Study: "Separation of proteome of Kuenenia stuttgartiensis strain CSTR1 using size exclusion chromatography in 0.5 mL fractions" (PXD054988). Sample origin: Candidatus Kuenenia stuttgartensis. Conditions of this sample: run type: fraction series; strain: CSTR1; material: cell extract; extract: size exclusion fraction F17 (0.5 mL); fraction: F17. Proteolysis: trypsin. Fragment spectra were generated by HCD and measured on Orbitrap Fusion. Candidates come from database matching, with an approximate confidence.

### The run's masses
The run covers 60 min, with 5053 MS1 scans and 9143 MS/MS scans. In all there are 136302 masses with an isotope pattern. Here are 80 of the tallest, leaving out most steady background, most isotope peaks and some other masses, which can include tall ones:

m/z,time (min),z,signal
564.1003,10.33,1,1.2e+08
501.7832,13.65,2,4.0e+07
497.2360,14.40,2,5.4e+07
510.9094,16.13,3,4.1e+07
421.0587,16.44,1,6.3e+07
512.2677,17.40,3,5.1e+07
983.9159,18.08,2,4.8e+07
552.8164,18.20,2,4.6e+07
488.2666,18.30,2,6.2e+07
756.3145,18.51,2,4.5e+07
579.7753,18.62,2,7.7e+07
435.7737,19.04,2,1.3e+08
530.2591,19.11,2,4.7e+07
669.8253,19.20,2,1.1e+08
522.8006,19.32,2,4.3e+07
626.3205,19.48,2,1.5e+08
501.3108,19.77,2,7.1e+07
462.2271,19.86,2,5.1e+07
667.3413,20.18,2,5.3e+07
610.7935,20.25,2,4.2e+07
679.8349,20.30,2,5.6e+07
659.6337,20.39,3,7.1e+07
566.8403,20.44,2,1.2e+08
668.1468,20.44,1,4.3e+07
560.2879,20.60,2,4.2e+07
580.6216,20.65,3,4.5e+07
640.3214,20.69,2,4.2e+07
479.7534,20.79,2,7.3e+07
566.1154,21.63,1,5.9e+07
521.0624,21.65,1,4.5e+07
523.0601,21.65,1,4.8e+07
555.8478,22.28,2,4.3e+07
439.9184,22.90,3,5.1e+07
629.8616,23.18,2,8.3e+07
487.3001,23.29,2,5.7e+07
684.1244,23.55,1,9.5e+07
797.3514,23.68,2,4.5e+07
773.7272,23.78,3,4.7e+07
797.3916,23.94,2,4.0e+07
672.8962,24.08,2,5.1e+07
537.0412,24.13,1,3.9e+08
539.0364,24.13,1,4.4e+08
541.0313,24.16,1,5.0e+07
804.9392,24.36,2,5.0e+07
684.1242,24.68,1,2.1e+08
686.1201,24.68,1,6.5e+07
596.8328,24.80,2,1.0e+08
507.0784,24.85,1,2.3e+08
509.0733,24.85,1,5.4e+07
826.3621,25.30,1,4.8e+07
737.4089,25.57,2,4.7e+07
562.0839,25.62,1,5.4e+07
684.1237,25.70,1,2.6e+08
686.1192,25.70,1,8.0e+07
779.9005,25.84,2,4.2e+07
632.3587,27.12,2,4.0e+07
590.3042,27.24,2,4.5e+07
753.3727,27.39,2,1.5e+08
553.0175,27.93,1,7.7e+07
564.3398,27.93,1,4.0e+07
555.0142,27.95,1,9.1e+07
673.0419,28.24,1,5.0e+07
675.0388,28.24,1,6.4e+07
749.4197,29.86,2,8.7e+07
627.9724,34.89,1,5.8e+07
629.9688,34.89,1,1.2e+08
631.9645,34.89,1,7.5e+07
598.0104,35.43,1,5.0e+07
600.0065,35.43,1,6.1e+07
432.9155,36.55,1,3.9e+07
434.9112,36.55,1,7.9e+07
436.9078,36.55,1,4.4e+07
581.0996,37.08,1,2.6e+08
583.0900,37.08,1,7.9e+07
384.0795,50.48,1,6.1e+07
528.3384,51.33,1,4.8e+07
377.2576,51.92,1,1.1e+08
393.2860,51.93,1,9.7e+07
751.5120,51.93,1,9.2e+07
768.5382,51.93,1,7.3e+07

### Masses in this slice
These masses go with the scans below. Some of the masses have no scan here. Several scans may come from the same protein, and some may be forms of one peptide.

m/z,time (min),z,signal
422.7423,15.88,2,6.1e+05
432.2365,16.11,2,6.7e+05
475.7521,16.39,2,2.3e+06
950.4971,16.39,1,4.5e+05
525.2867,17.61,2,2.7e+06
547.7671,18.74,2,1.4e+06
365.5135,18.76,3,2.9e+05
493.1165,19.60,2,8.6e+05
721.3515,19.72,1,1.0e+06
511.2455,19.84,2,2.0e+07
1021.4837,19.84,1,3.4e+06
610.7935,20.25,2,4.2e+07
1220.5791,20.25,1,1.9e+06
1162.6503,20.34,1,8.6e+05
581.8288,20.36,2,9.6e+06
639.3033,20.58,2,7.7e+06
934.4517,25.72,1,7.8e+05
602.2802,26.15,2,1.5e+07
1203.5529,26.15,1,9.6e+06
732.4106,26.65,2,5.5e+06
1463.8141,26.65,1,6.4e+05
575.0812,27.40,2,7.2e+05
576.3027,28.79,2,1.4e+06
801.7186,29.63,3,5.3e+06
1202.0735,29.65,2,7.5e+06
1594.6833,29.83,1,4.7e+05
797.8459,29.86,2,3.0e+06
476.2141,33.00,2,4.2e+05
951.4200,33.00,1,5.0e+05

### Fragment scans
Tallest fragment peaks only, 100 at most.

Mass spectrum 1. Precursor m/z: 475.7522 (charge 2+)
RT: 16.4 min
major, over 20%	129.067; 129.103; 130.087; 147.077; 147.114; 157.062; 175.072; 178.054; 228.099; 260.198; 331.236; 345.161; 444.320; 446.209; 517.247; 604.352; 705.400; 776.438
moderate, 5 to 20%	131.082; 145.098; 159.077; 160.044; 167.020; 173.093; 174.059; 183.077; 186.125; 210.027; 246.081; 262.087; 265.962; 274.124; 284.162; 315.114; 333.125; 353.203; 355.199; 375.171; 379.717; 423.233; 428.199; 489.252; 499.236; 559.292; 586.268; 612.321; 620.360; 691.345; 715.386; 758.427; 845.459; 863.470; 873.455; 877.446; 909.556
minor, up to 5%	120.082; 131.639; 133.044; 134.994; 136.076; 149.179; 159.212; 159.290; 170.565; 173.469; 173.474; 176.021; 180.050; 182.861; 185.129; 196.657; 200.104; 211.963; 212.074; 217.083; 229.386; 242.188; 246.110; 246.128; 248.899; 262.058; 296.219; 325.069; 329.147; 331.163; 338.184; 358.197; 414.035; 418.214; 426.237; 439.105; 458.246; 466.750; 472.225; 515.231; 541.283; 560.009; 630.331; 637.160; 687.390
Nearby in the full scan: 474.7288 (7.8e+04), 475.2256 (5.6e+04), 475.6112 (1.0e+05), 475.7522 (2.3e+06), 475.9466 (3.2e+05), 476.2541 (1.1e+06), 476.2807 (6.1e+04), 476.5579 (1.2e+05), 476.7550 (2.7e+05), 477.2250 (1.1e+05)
Labelled peaks:
mz,ion
776.438,y7
705.400,y6
147.077,a2
604.352,y5
175.072,b2
157.062,b2-H2O
129.103,y1-H2O
446.209,internal ATC(+57.02)L
147.114,y1
228.099,b3-H2O
331.236,y3
345.161,internal C(+57.02)LA
260.198,y2
444.320,y4
130.087,y1-NH3
423.233,y8-H2O++
375.171,internal TC(+57.02)L
863.470,y8
379.717,y7-H2O++
758.427,y7-H2O
131.082,internal SA-CO
262.087,internal TC(+57.02)
315.114,internal ATC(+57.02)-H2O
333.125,internal ATC(+57.02)
173.093,internal AT
274.124,internal C(+57.02)L
145.098,internal AT-CO
353.203,y6++
159.077,internal SA
845.459,y8-H2O
133.044,imm C(cam)
458.246,internal C(+57.02)LAI
246.128,internal C(+57.02)L-CO
185.129,internal LA
246.110,b3
329.147,b4-H2O
466.750,precursor-H2O++
242.188,y2-H2O
687.390,y6-H2O
Best candidate: SSATC(+57.02)LAIK
Certainty: 0.99
From: 3-oxoacyl-(Acyl-carrier-protein) synthase, KASII (KsCSTR_20960, A0A6G7GPN6, Kuenenia stuttgartiensis)

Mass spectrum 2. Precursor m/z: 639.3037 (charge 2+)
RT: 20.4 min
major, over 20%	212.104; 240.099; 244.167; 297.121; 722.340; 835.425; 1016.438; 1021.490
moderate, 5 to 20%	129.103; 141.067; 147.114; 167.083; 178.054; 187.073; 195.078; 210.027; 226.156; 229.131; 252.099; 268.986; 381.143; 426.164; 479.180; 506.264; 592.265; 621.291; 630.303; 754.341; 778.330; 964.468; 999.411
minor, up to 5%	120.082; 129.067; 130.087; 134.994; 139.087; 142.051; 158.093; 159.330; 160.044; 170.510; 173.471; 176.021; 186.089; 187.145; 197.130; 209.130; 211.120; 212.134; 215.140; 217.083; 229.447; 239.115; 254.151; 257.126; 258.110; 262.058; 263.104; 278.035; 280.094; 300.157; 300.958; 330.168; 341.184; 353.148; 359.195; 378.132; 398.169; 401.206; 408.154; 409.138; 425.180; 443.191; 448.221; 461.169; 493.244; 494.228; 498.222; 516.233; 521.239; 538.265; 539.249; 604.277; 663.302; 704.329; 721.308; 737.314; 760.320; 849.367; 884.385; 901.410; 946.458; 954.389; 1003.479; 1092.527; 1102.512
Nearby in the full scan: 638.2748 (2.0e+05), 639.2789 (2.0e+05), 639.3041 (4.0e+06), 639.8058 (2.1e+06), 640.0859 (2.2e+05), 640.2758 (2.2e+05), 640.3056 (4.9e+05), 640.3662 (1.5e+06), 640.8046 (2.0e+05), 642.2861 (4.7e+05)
Labelled peaks:
mz,ion
244.167,y2
722.340,y6
240.099,b2-NH3
1021.490,y9
835.425,y7
1016.438,b9-H2O
297.121,b3-NH3
426.164,b4-NH3
226.156,y2-H2O
506.264,y4
229.131,a2
621.291,y5
630.303,precursor-H2O++
479.180,internal TDFD
129.103,y1-H2O
147.114,y1
754.341,b7-H2O
187.073,internal GE
964.468,y8
359.195,y3
257.126,b2
1092.527,y10
158.093,a1
215.140,internal IT
217.083,internal TD
1003.479,y9-H2O
300.157,internal GEI
401.206,internal GEIT
425.180,b4-H2O
946.458,y8-H2O
120.082,imm F
378.132,internal DFD
539.249,b5-NH3
263.104,internal DF
130.087,y1-NH3
239.115,b2-H2O
187.145,internal IT-CO
186.089,b1
197.130,internal IT-H2O
330.168,internal ITD
129.067,internal AG
341.184,y3-H2O
704.329,y6-H2O
443.191,b4
901.410,b8-H2O
258.110,internal AGE
538.265,b5-H2O
Best candidate: (+57.02)-QAGEITDFDPK
Certainty: 0.55
From: 3-oxoacyl-(Acyl-carrier-protein) synthase, KASII (KsCSTR_20960, A0A6G7GPN6, Kuenenia stuttgartiensis), if the peptide is right

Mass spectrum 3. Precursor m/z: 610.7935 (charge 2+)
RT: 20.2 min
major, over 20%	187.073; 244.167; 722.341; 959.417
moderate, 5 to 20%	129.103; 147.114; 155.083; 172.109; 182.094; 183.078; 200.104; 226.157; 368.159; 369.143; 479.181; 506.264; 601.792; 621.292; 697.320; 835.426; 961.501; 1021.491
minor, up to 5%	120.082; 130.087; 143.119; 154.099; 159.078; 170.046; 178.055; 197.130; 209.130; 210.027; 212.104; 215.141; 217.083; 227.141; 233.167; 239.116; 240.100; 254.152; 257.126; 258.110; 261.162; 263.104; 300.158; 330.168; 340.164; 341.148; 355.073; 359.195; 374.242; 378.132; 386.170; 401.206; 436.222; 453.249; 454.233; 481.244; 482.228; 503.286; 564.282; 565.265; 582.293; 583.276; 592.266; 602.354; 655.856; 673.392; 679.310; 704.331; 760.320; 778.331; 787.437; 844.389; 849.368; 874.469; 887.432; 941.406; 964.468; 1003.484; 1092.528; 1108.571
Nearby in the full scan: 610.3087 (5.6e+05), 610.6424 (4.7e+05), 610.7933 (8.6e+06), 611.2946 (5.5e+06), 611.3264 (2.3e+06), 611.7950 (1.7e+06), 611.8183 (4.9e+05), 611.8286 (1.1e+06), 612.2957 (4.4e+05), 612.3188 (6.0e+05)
Labelled peaks:
mz,ion
244.167,y2
959.417,b9-H2O
722.341,y6
187.073,internal GE
835.426,y7
1021.491,y9
369.143,b4-NH3
226.157,y2-H2O
172.109,a2
506.264,y4
697.320,b7-H2O
621.292,y5
601.792,precursor-H2O++
368.159,b4-H2O
129.103,y1-H2O
200.104,b2
147.114,y1
183.078,b2-NH3
479.181,internal TDFD
182.094,b2-H2O
1092.528,y10
481.244,b5-H2O
359.195,y3
120.082,imm F
386.170,b4
300.158,internal GEI
215.141,internal IT
258.110,internal AGE
583.276,b6-NH3
482.228,b5-NH3
844.389,b8-H2O
964.468,y8
217.083,internal TD
401.206,internal GEIT
240.100,b3-NH3
130.087,y1-NH3
239.116,b3-H2O
197.130,internal IT-H2O
582.293,b6-H2O
378.132,internal DFD
159.078,internal GE-CO
227.141,y2-NH3
257.126,b3
1003.484,y9-H2O
704.331,y6-H2O
330.168,internal ITD
263.104,internal DF
Best candidate: QAGEITDFDPK
Certainty: 0.99
From: 3-oxoacyl-(Acyl-carrier-protein) synthase, KASII (KsCSTR_20960, A0A6G7GPN6, Kuenenia stuttgartiensis)

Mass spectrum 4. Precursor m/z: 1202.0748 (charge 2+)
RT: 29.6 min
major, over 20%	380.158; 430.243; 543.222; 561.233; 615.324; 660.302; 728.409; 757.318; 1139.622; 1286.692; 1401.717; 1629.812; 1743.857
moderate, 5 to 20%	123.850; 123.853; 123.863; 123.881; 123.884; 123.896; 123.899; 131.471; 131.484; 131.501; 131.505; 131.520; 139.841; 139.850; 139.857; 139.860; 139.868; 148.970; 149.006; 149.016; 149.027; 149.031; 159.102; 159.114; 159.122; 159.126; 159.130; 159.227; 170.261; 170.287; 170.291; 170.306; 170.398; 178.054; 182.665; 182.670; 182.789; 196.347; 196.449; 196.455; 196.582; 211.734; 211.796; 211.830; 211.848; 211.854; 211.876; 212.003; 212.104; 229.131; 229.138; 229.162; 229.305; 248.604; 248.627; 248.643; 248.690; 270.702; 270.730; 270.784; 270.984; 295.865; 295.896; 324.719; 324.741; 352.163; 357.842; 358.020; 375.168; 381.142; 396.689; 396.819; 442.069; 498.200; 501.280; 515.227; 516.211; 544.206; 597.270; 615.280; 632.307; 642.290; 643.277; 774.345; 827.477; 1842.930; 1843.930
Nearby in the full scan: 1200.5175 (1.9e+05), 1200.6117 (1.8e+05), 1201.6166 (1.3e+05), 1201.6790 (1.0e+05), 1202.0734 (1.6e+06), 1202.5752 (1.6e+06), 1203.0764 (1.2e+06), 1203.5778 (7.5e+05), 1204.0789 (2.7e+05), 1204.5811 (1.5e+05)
Labelled peaks:
mz,ion
1139.622,y11
1629.812,y15
543.222,b5-H2O
430.243,y4
1286.692,y12
728.409,y7
615.324,y6
1743.857,y16
380.158,b4-H2O
757.318,b7-NH3
660.302,b6
1401.717,y13
561.233,b5
501.280,y5
544.206,b5-NH3
375.168,internal PNY
774.345,b7
642.290,b6-H2O
827.477,y8
212.104,internal PN
1843.930,y17 isotope
381.142,b4-NH3
632.307,a6
643.277,b6-NH3
1842.930,y17
Best candidate: EGPNYVNPMDFPNTVINAPASR
Certainty: 0.99
From: 3-oxoacyl-(Acyl-carrier-protein) synthase, KASII (KsCSTR_20960, A0A6G7GPN6, Kuenenia stuttgartiensis)

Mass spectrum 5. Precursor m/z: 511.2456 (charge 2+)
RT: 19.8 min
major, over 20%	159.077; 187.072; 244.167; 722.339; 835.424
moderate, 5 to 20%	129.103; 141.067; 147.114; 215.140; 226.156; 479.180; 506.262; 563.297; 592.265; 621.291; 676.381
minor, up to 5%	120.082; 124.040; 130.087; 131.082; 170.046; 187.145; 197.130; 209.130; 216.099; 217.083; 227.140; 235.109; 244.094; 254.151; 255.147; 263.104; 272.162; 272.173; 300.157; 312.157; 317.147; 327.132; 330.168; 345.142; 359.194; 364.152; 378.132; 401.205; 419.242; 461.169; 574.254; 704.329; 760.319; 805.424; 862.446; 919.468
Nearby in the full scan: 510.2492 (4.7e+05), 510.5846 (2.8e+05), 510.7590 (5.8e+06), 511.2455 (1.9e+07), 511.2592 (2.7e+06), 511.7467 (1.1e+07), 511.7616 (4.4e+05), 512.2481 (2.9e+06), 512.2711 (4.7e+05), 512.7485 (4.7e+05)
Relative to scan 3, the neutral mass is about 199.10 Da lighter. The peaks in common include scan 3's y1, y2, y3, y4, y5, y6 and y7. Moved by the same mass: scan 3's b4 to 187.072 (b2 here).
Labelled peaks:
mz,ion
244.167,y2
722.339,y6
187.072,b2
159.077,a2
835.424,y7
621.291,y5
226.156,y2-H2O
506.262,y4
215.140,internal IT
479.180,internal TDFD
147.114,y1
129.103,y1-H2O
217.083,internal TD
187.145,internal IT-CO
300.157,b3
359.194,y3
197.130,internal IT-H2O
378.132,internal DFD
263.104,internal DF
401.205,b4
120.082,imm F
330.168,internal ITD
312.157,internal ITD-H2O
272.162,a3
704.329,y6-H2O
227.140,y2-NH3
760.319,b7-H2O
364.152,internal TDF
130.087,y1-NH3
235.109,internal DF-CO
Best candidate: GEITDFDPK
Certainty: 0.99
From: 3-oxoacyl-(Acyl-carrier-protein) synthase, KASII (KsCSTR_20960, A0A6G7GPN6, Kuenenia stuttgartiensis)

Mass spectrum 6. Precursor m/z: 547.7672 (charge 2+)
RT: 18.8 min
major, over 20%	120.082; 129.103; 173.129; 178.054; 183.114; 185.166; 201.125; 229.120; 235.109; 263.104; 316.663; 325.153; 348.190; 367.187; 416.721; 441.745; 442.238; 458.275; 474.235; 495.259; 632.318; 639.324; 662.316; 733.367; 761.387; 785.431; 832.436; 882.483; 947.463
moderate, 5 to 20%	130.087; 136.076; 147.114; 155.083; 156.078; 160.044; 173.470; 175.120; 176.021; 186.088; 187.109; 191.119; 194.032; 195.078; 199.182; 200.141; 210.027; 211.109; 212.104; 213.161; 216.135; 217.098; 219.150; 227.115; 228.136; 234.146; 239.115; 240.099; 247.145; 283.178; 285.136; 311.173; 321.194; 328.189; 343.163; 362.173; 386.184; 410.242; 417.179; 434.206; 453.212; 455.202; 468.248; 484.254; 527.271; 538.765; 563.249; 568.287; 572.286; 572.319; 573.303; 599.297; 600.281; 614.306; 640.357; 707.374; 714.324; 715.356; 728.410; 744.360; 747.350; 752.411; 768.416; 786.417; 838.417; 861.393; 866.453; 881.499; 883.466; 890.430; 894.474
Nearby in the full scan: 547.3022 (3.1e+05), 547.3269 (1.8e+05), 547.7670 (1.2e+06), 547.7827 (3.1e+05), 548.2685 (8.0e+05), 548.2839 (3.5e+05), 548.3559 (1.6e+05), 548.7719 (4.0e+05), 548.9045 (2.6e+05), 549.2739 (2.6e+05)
Labelled peaks:
mz,ion
120.082,imm F
733.367,y6
263.104,b2
632.318,y5
495.259,y4
832.436,y7
129.103,y1-H2O
235.109,a2
947.463,y8
416.721,y7++
474.235,y8++
367.187,y6++
316.663,y5++
348.190,y3
147.114,y1
538.765,precursor-H2O++
234.146,y2
600.281,b5
130.087,y1-NH3
362.173,b3
747.350,b6
386.184,internal THF
572.286,a5
715.356,y6-H2O
614.306,y5-H2O
453.212,internal DVTH
216.135,y2-H2O
861.393,b7
Best candidate: FDVTHFNSK
Certainty: 0.99
From: 3-oxoacyl-(Acyl-carrier-protein) synthase, KASII (KsCSTR_20960, A0A6G7GPN6, Kuenenia stuttgartiensis)

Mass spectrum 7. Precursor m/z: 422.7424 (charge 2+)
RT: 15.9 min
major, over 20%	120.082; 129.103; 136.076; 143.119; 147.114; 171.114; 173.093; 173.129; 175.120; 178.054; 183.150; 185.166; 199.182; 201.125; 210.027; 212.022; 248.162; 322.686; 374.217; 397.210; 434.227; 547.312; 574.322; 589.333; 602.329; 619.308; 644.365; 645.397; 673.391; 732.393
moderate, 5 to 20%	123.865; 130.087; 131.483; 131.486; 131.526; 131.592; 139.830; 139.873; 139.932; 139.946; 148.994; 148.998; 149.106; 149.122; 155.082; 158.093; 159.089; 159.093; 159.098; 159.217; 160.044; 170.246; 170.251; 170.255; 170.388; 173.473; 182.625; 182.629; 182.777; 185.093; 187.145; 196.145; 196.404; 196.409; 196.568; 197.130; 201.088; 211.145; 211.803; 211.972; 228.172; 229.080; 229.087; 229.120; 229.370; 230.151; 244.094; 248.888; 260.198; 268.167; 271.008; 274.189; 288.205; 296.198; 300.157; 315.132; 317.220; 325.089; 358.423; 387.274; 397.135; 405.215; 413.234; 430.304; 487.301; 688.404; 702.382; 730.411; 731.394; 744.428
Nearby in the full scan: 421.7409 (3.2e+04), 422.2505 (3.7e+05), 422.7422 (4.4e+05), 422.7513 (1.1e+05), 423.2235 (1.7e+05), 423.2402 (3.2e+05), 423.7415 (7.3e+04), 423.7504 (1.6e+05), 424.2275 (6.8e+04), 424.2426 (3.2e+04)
Labelled peaks:
mz,ion
129.103,y1-H2O
644.365,y6
434.227,y4
547.312,y5
322.686,y6++
173.129,a2
248.162,y2
147.114,y1
201.125,b2
397.210,internal PLGE
731.394,y7
130.087,y1-NH3
268.167,internal PLG
230.151,y2-H2O
300.157,internal LGE
Best candidate: ISPLGETK
Certainty: 0.99
From: 3-oxoacyl-(Acyl-carrier-protein) synthase, KASII (KsCSTR_20960, A0A6G7GPN6, Kuenenia stuttgartiensis)

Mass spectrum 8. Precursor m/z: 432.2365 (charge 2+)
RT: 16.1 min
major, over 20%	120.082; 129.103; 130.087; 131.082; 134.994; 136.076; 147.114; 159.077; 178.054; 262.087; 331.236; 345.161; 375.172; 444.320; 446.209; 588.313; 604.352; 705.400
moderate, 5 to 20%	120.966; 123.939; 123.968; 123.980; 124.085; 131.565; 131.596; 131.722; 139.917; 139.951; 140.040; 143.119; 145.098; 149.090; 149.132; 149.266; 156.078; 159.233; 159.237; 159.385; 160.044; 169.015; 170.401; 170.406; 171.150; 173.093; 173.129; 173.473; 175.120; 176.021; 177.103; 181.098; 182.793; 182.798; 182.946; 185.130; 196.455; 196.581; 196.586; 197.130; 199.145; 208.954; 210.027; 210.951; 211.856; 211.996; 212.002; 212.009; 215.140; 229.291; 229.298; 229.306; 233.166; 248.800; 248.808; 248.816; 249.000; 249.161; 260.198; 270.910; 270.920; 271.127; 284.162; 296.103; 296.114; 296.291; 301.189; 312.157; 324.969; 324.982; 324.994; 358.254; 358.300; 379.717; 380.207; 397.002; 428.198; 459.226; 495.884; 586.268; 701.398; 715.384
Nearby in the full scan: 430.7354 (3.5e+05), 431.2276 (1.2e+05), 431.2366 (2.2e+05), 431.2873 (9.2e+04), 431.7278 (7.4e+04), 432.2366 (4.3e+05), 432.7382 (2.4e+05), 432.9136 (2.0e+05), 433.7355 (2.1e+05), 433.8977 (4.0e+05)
Against scan 1, this peptide measures about 87.03 Da lighter. The peaks in common include that scan's y1, y2, y3, y4, y5 and y6. Moved by the same mass: that scan's b3 to 159.077 (b2 here).
Labelled peaks:
mz,ion
131.082,a2
147.114,y1
129.103,y1-H2O
705.400,y6
446.209,internal ATC(+57.02)L
130.087,y1-NH3
159.077,b2
604.352,y5
375.172,internal TC(+57.02)L
345.161,internal C(+57.02)LA
444.320,y4
331.236,y3
260.198,y2
380.207,y7-NH3++
379.717,y7-H2O++
586.268,b6-H2O
Best candidate: SATC(+57.02)LAIK
Certainty: 0.99
From: 3-oxoacyl-(Acyl-carrier-protein) synthase, KASII (KsCSTR_20960, A0A6G7GPN6, Kuenenia stuttgartiensis)

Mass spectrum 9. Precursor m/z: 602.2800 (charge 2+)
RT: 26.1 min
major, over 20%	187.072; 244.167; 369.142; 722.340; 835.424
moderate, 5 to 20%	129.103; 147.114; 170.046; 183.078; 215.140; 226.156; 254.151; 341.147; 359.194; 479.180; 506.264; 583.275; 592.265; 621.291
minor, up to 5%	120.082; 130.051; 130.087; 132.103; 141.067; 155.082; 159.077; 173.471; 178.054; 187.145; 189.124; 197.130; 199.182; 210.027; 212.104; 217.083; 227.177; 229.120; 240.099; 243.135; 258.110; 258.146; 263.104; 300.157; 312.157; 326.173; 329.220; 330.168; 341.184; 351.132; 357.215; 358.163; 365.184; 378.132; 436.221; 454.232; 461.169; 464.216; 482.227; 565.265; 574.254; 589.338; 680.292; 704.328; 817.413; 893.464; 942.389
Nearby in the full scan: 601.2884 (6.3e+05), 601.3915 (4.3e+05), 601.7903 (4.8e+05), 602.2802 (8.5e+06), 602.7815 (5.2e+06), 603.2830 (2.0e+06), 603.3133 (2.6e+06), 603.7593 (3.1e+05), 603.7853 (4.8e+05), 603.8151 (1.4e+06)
Relative to scan 3, this peptide measures about 17.03 Da lighter. The peaks in common include scan 3's y1, y2, y3, y4, y5, y6 and y7. Moved by the same mass: that scan's b2 to 183.078, b3 to 240.099, b4 to 369.142.
Labelled peaks:
mz,ion
244.167,y2
187.072,internal GE
722.340,y6
369.142,b4
835.424,y7
621.291,y5
506.264,y4
226.156,y2-H2O
183.078,b2
341.147,a4
479.180,internal TDFD
215.140,internal IT
129.103,y1-H2O
147.114,y1
359.194,y3
583.275,b6
300.157,internal GEI
212.104,a3
454.232,a5
197.130,internal IT-H2O
217.083,internal TD
159.077,internal GE-CO
482.227,b5
565.265,b6-H2O
243.135,internal EI
258.110,internal AGE
155.082,a2
378.132,internal DFD
704.328,y6-H2O
330.168,internal ITD
240.099,b3
263.104,internal DF
130.087,y1-NH3
817.413,y7-H2O
187.145,internal IT-CO
312.157,internal ITD-H2O
351.132,b4-H2O
942.389,b9-H2O
120.082,imm F
341.184,y3-H2O
464.216,b5-H2O
680.292,b7-H2O
Best candidate: (-17.03)-QAGEITDFDPK
Certainty: 0.99
From: 3-oxoacyl-(Acyl-carrier-protein) synthase, KASII (KsCSTR_20960, A0A6G7GPN6, Kuenenia stuttgartiensis)

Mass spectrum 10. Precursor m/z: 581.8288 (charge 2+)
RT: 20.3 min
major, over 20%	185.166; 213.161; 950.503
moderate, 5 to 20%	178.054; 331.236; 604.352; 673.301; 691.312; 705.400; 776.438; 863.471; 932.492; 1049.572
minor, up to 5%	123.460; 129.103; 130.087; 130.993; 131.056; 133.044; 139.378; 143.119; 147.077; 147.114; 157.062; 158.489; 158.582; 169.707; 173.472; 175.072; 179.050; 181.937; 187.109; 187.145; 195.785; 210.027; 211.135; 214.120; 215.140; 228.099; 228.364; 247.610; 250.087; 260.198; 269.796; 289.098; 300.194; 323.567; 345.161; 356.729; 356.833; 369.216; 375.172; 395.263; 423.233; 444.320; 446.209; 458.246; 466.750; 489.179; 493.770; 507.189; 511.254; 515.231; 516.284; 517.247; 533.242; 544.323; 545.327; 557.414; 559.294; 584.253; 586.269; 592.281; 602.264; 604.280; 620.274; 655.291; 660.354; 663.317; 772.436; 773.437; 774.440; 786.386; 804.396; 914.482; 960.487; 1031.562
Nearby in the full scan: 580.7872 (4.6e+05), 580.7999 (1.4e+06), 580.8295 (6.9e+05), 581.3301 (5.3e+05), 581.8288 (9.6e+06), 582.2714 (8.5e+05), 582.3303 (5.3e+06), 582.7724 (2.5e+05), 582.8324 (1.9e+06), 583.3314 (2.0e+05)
Against scan 1, this peptide measures about 212.15 Da heavier. The peaks in common include scan 1's y1, y2, y3, y4, y5, y6, y7 and y8.
Labelled peaks:
mz,ion
950.503,y9
185.166,a2
213.161,b2
705.400,y6
863.471,y8
776.438,y7
1049.572,y10
604.352,y5
331.236,y3
932.492,y9-H2O
147.114,y1
444.320,y4
446.209,internal ATC(+57.02)L
300.194,b3
345.161,internal C(+57.02)LA
423.233,y8-H2O++
260.198,y2
187.109,internal VS
129.103,y1-H2O
466.750,y9-H2O++
147.077,internal SS-CO
175.072,internal SS
133.044,imm C(cam)
375.172,internal TC(+57.02)L
130.087,y1-NH3
458.246,internal C(+57.02)LAI
157.062,internal SS-H2O
516.284,y10-H2O++
369.216,b4-H2O
1031.562,y10-H2O
Best candidate: LVSSATC(+57.02)LAIK
Certainty: 0.99
From: 3-oxoacyl-(Acyl-carrier-protein) synthase, KASII (KsCSTR_20960, A0A6G7GPN6, Kuenenia stuttgartiensis)

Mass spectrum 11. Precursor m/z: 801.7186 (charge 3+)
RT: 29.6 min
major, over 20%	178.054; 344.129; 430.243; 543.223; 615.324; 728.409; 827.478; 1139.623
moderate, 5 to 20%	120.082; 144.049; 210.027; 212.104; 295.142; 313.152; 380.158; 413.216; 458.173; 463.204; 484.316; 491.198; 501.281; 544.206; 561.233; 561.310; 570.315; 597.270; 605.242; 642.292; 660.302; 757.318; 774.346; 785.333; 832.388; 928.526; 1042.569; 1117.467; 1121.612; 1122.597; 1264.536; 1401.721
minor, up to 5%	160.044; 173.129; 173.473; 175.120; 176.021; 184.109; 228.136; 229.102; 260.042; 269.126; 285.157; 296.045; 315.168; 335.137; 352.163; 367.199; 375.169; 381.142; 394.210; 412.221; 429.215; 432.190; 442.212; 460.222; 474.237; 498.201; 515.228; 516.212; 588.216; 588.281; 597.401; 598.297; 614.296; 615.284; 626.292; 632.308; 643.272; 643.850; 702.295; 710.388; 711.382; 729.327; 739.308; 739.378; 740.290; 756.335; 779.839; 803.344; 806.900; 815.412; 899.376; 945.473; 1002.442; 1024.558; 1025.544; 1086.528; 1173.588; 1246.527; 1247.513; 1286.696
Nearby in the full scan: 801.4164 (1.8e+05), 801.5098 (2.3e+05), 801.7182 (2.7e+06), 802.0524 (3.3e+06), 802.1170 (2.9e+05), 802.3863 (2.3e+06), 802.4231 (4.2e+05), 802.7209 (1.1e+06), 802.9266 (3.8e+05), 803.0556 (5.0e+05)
Same neutral mass as scan 4, at another charge and at about the same time. Shared peaks include that scan's y4, y5, y6, y7, y8, y11, y12 and y13.
Labelled peaks:
mz,ion
728.409,y7
615.324,y6
1139.623,y11
430.243,y4
827.478,y8
543.223,b5-H2O
344.129,internal PMD
928.526,y9
757.318,b7-NH3
501.281,y5
212.104,internal PN
1042.569,y10
120.082,imm F
1264.536,b11
295.142,internal PNT-H2O
660.302,b6
774.346,b7
1122.597,y11-NH3
1117.467,b10
313.152,internal PNT
1121.612,y11-H2O
570.315,y11++
380.158,b4-H2O
458.173,internal NPMD
642.292,b6-H2O
561.310,y11-H2O++
413.216,y4-NH3
491.198,internal PMDF
1401.721,y13
561.233,b5
544.206,b5-NH3
1247.513,b11-NH3
598.297,y6-NH3
643.272,b6-NH3
381.142,b4-NH3
375.169,internal PNY
1025.544,y10-NH3
175.120,y1
643.850,y12++
412.221,internal PNTV
756.335,b7-H2O
228.136,internal IN
1286.696,y12
711.382,y7-NH3
1246.527,b11-H2O
588.281,internal PNYVN
442.212,internal VNPM
184.109,internal PN-CO
815.412,y15++
702.295,internal PMDFPN
474.237,internal PNYV
315.168,internal NTV
1002.442,b9
632.308,a6
229.102,internal PM
1024.558,y10-H2O
806.900,y15-NH3++
269.126,internal GPN
432.190,internal GPNY
460.222,internal FPNT
Best candidate: EGPNYVNPMDFPNTVINAPASR
Certainty: 0.99
From: 3-oxoacyl-(Acyl-carrier-protein) synthase, KASII (KsCSTR_20960, A0A6G7GPN6, Kuenenia stuttgartiensis)

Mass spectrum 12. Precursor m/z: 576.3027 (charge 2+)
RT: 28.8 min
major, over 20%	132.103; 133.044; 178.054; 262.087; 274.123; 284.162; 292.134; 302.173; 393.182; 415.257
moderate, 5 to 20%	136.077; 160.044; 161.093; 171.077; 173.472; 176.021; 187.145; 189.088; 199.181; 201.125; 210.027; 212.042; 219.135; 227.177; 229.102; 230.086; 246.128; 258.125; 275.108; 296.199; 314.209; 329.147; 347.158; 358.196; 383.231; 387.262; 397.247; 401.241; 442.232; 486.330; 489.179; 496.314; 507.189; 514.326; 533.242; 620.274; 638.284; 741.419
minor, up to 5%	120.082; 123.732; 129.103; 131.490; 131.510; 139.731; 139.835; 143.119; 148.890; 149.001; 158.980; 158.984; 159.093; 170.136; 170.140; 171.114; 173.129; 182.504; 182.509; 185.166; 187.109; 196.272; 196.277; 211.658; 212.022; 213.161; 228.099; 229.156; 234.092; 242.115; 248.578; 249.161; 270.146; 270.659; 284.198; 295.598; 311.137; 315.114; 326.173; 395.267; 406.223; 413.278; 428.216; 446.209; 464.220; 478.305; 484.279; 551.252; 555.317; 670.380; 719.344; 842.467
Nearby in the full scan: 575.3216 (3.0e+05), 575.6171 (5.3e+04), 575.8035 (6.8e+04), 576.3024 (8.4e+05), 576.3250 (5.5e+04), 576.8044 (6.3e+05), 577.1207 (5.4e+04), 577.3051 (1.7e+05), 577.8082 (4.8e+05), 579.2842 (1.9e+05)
Labelled peaks:
mz,ion
292.134,y2
284.162,b3-H2O
302.173,b3
133.044,imm C(cam)
415.257,b4
274.123,y2-H2O
262.087,internal TC(+57.02)
393.182,y3
132.103,y1
514.326,b5
189.088,b2
387.262,a4
314.209,internal SLL
201.125,internal SL
496.314,b5-H2O
227.177,internal LL
347.158,internal SSAT
638.284,y6
620.274,y6-H2O
161.093,a2
533.242,y5-H2O
397.247,b4-H2O
741.419,b8-H2O
486.330,a5
171.077,b2-H2O
296.199,internal SLL-H2O
199.181,internal LL-CO
446.209,y4-H2O
719.344,y7-H2O
213.161,internal LV
187.109,internal VS
670.380,b7-H2O
234.092,internal TC(+57.02)-CO
464.220,y4
173.129,internal SL-CO
413.278,internal SLLV
842.467,b9-H2O
551.252,y5
185.166,internal LV-CO
Best candidate: TSLLVSSATC(+57.02)L
Certainty: 0.99
From: 3-oxoacyl-(Acyl-carrier-protein) synthase, KASII (KsCSTR_20960, A0A6G7GPN6, Kuenenia stuttgartiensis)

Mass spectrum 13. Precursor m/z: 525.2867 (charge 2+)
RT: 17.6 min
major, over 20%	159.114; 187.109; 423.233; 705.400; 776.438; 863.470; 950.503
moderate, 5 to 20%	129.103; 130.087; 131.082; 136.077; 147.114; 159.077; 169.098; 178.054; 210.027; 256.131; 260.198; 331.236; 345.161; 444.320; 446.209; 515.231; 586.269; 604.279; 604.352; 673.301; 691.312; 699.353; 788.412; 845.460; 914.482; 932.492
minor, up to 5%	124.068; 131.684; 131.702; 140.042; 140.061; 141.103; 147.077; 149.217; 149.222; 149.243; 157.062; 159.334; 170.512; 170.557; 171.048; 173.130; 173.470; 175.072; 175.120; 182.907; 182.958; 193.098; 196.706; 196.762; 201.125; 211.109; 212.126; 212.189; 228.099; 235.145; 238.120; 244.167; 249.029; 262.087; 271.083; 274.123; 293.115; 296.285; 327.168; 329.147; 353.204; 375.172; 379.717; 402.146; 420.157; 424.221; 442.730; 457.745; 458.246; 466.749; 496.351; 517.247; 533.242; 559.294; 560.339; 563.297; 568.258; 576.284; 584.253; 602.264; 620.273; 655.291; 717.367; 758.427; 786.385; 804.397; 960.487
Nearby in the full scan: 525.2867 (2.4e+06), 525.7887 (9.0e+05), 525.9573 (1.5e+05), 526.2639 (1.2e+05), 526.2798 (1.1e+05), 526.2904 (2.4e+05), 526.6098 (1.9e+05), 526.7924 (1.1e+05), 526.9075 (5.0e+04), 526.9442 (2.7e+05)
Compared with scan 1, the neutral mass is about 99.07 Da heavier. The peaks in common include that scan's y2, y3, y4, y5, y6, y6++, y7 and y8.
Labelled peaks:
mz,ion
863.470,y8
950.503,y9
159.114,a2
705.400,y6
423.233,y8-H2O++
187.109,b2
776.438,y7
147.114,y1
604.352,y5
256.131,b3-H2O
331.236,y3
446.209,internal ATC(+57.02)L
932.492,y9-H2O
444.320,y4
260.198,y2
129.103,y1-H2O
169.098,b2-H2O
131.082,internal SA-CO
845.460,y8-H2O
345.161,internal C(+57.02)LA
130.087,y1-NH3
159.077,internal SA
375.172,internal TC(+57.02)L
379.717,y7-H2O++
466.749,y9-H2O++
175.072,internal SS
147.077,internal SS-CO
458.246,internal C(+57.02)LAI
327.168,b4-H2O
262.087,internal TC(+57.02)
353.204,y6++
758.427,y7-H2O
157.062,internal SS-H2O
420.157,internal SATC(+57.02)
274.123,internal C(+57.02)L
Best candidate: VSSATC(+57.02)LAIK
Certainty: 0.99
From: 3-oxoacyl-(Acyl-carrier-protein) synthase, KASII (KsCSTR_20960, A0A6G7GPN6, Kuenenia stuttgartiensis)

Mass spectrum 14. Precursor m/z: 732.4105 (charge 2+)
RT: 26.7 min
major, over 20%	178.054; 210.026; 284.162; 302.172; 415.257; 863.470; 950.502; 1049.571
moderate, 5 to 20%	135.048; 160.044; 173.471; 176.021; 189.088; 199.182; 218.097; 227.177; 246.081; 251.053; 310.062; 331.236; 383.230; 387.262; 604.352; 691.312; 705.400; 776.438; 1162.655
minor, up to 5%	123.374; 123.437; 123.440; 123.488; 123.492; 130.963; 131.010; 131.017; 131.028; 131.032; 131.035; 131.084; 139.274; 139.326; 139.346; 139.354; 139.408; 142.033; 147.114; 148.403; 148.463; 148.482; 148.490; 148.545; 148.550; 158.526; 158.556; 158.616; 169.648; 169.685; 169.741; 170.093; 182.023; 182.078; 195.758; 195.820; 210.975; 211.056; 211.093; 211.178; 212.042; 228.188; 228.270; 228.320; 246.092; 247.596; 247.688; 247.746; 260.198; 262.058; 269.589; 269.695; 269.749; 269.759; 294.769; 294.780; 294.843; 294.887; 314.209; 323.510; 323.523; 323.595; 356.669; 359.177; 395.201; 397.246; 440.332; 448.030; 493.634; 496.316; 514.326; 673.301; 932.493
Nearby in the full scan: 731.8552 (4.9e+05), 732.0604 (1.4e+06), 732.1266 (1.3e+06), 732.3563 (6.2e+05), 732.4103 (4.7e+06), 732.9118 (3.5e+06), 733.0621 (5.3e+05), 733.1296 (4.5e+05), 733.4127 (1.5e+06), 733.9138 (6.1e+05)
Compared with scan 10, this peptide measures about 301.16 Da heavier. The peaks in common include scan 10's y2, y3, y5, y6, y7, y8, y9 and y10. Moved by the same mass: that scan's b2 to 514.326 (b5 here).
Labelled peaks:
mz,ion
950.502,y9
1049.571,y10
284.162,b3-H2O
302.172,b3
863.470,y8
415.257,b4
1162.655,y11
776.438,y7
705.400,y6
387.262,a4
227.177,internal LL
189.088,b2
331.236,y3
604.352,y5
199.182,internal LL-CO
514.326,b5
314.209,y3-NH3
397.246,b4-H2O
496.316,b5-H2O
147.114,y1
932.493,y9-H2O
260.198,y2
Best candidate: TSLLVSSATC(+57.02)LAIK
Certainty: 0.99
From: 3-oxoacyl-(Acyl-carrier-protein) synthase, KASII (KsCSTR_20960, A0A6G7GPN6, Kuenenia stuttgartiensis)

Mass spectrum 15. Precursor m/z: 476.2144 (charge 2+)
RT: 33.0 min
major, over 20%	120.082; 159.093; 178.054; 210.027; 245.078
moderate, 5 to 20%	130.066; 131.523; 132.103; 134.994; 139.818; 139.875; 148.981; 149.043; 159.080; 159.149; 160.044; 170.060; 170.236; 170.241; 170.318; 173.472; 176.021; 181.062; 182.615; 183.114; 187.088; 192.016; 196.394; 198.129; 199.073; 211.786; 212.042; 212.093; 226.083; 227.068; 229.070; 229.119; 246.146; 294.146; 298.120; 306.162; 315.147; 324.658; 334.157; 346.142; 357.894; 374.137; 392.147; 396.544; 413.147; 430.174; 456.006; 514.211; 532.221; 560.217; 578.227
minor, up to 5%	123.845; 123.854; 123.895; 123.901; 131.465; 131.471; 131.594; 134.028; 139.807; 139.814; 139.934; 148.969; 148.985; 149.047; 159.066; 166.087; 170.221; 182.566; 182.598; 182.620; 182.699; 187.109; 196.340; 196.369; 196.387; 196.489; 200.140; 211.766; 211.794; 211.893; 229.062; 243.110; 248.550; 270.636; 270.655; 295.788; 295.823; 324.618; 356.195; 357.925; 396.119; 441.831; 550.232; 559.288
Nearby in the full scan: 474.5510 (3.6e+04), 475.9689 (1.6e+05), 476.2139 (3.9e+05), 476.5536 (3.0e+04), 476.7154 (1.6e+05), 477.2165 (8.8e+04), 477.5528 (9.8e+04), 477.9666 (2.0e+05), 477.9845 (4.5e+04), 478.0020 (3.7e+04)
Labelled peaks:
mz,ion
120.082,imm F
159.093,imm W
245.078,b2
392.147,b3
227.068,b2-H2O
560.217,b4-H2O
229.119,y2-NH3
132.103,y1
374.137,b3-H2O
246.146,y2
578.227,b4
356.195,y3-H2O
550.232,a4
Best candidate: EDFWQNL
Certainty: 0.95
From: 3-oxoacyl-(Acyl-carrier-protein) synthase, KASII (KsCSTR_20960, A0A6G7GPN6, Kuenenia stuttgartiensis)

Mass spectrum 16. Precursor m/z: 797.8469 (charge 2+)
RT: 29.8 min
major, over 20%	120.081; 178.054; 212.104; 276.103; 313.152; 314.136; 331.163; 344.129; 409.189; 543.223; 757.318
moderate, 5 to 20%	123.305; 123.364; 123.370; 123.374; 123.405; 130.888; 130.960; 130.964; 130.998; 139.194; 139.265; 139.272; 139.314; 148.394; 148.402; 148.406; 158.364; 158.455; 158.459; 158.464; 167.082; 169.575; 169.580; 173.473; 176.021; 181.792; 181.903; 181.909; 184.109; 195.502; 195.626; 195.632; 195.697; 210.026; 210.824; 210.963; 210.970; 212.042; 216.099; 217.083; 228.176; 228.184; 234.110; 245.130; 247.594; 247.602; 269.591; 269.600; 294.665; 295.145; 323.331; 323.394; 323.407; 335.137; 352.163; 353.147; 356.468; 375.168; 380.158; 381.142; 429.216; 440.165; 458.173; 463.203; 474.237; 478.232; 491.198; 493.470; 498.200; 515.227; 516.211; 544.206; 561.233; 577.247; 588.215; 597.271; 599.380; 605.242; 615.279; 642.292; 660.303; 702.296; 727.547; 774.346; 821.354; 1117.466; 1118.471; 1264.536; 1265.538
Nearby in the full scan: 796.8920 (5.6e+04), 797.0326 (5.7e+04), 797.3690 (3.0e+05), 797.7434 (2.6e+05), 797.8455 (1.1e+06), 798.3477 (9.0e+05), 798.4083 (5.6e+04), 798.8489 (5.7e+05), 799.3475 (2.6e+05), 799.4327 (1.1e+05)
Relative to scan 11, this peptide measures about 808.45 Da lighter. Shared peaks include that scan's b5, b6, b7, b10 and b11. Shifted by that mass: scan 11's y10 to 234.110 (y2 here), y11 to 331.163 (y3 here), y12 to 478.232 (y4 here).
Labelled peaks:
mz,ion
331.163,y3
543.223,b5-H2O
313.152,y3-H2O
314.136,y3-NH3
344.129,internal PMD
120.081,imm F
757.318,b7-NH3
458.173,internal NPMD
491.198,internal PMDF
478.232,y4
217.083,y2-NH3
821.354,y7
380.158,b4-H2O
216.099,y2-H2O
774.346,b7
234.110,y2
660.303,b6
375.168,internal PNY
544.206,b5-NH3
561.233,b5
381.142,b4-NH3
642.292,b6-H2O
1265.538,b11 isotope
702.296,internal PMDFPN
1118.471,b10 isotope
1117.466,b10
1264.536,b11
474.237,internal PNYV
Best candidate: EGPNYVNPMDFPNT
Certainty: 0.90
From: 3-oxoacyl-(Acyl-carrier-protein) synthase, KASII (KsCSTR_20960, A0A6G7GPN6, Kuenenia stuttgartiensis)

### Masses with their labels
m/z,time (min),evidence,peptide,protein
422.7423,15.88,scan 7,ISPLGETK,"3-oxoacyl-(Acyl-carrier-protein) synthase, KASII (A0A6G7GPN6)"
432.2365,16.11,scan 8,SATC(+57.02)LAIK,"3-oxoacyl-(Acyl-carrier-protein) synthase, KASII (A0A6G7GPN6)"
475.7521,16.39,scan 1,SSATC(+57.02)LAIK,"3-oxoacyl-(Acyl-carrier-protein) synthase, KASII (A0A6G7GPN6)"
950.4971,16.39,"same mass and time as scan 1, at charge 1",SSATC(+57.02)LAIK,"3-oxoacyl-(Acyl-carrier-protein) synthase, KASII (A0A6G7GPN6)"
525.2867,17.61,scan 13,VSSATC(+57.02)LAIK,"3-oxoacyl-(Acyl-carrier-protein) synthase, KASII (A0A6G7GPN6)"
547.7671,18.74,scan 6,FDVTHFNSK,"3-oxoacyl-(Acyl-carrier-protein) synthase, KASII (A0A6G7GPN6)"
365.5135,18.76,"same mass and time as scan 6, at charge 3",FDVTHFNSK,"3-oxoacyl-(Acyl-carrier-protein) synthase, KASII (A0A6G7GPN6)"
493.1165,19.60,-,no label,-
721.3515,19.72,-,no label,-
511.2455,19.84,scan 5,GEITDFDPK,"3-oxoacyl-(Acyl-carrier-protein) synthase, KASII (A0A6G7GPN6)"
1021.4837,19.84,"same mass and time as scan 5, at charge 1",GEITDFDPK,"3-oxoacyl-(Acyl-carrier-protein) synthase, KASII (A0A6G7GPN6)"
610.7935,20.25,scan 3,QAGEITDFDPK,"3-oxoacyl-(Acyl-carrier-protein) synthase, KASII (A0A6G7GPN6)"
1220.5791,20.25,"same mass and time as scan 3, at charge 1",QAGEITDFDPK,"3-oxoacyl-(Acyl-carrier-protein) synthase, KASII (A0A6G7GPN6)"
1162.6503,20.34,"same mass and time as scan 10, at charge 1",LVSSATC(+57.02)LAIK,"3-oxoacyl-(Acyl-carrier-protein) synthase, KASII (A0A6G7GPN6)"
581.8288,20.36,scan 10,LVSSATC(+57.02)LAIK,"3-oxoacyl-(Acyl-carrier-protein) synthase, KASII (A0A6G7GPN6)"
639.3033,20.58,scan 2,(+57.02)-QAGEITDFDPK (uncertain),"3-oxoacyl-(Acyl-carrier-protein) synthase, KASII (A0A6G7GPN6), if the peptide is right"
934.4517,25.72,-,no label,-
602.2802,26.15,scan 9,(-17.03)-QAGEITDFDPK,"3-oxoacyl-(Acyl-carrier-protein) synthase, KASII (A0A6G7GPN6)"
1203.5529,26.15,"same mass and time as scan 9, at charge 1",(-17.03)-QAGEITDFDPK,"3-oxoacyl-(Acyl-carrier-protein) synthase, KASII (A0A6G7GPN6)"
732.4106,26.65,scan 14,TSLLVSSATC(+57.02)LAIK,"3-oxoacyl-(Acyl-carrier-protein) synthase, KASII (A0A6G7GPN6)"
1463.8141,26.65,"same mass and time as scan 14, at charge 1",TSLLVSSATC(+57.02)LAIK,"3-oxoacyl-(Acyl-carrier-protein) synthase, KASII (A0A6G7GPN6)"
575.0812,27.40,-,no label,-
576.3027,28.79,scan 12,TSLLVSSATC(+57.02)L,"3-oxoacyl-(Acyl-carrier-protein) synthase, KASII (A0A6G7GPN6)"
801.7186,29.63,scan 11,EGPNYVNPMDFPNTVINAPASR,"3-oxoacyl-(Acyl-carrier-protein) synthase, KASII (A0A6G7GPN6)"
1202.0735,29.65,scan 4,EGPNYVNPMDFPNTVINAPASR,"3-oxoacyl-(Acyl-carrier-protein) synthase, KASII (A0A6G7GPN6)"
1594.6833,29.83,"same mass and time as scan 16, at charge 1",EGPNYVNPMDFPNT,"3-oxoacyl-(Acyl-carrier-protein) synthase, KASII (A0A6G7GPN6)"
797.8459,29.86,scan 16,EGPNYVNPMDFPNT,"3-oxoacyl-(Acyl-carrier-protein) synthase, KASII (A0A6G7GPN6)"
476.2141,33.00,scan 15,EDFWQNL,"3-oxoacyl-(Acyl-carrier-protein) synthase, KASII (A0A6G7GPN6)"
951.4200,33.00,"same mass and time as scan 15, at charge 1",EDFWQNL,"3-oxoacyl-(Acyl-carrier-protein) synthase, KASII (A0A6G7GPN6)"

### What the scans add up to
- Scans 1, 3, 4, 5, 6, 7, 8, 9, 10, 11, 12, 13, 14, 15 and 16: 13 peptides of 3-oxoacyl-(Acyl-carrier-protein) synthase, KASII (KsCSTR_20960, A0A6G7GPN6, Kuenenia stuttgartiensis). These scans cover residues 14-28, 41-60, 74-87 and 125-146 of its 412 residues. Scan 2 may belong here too.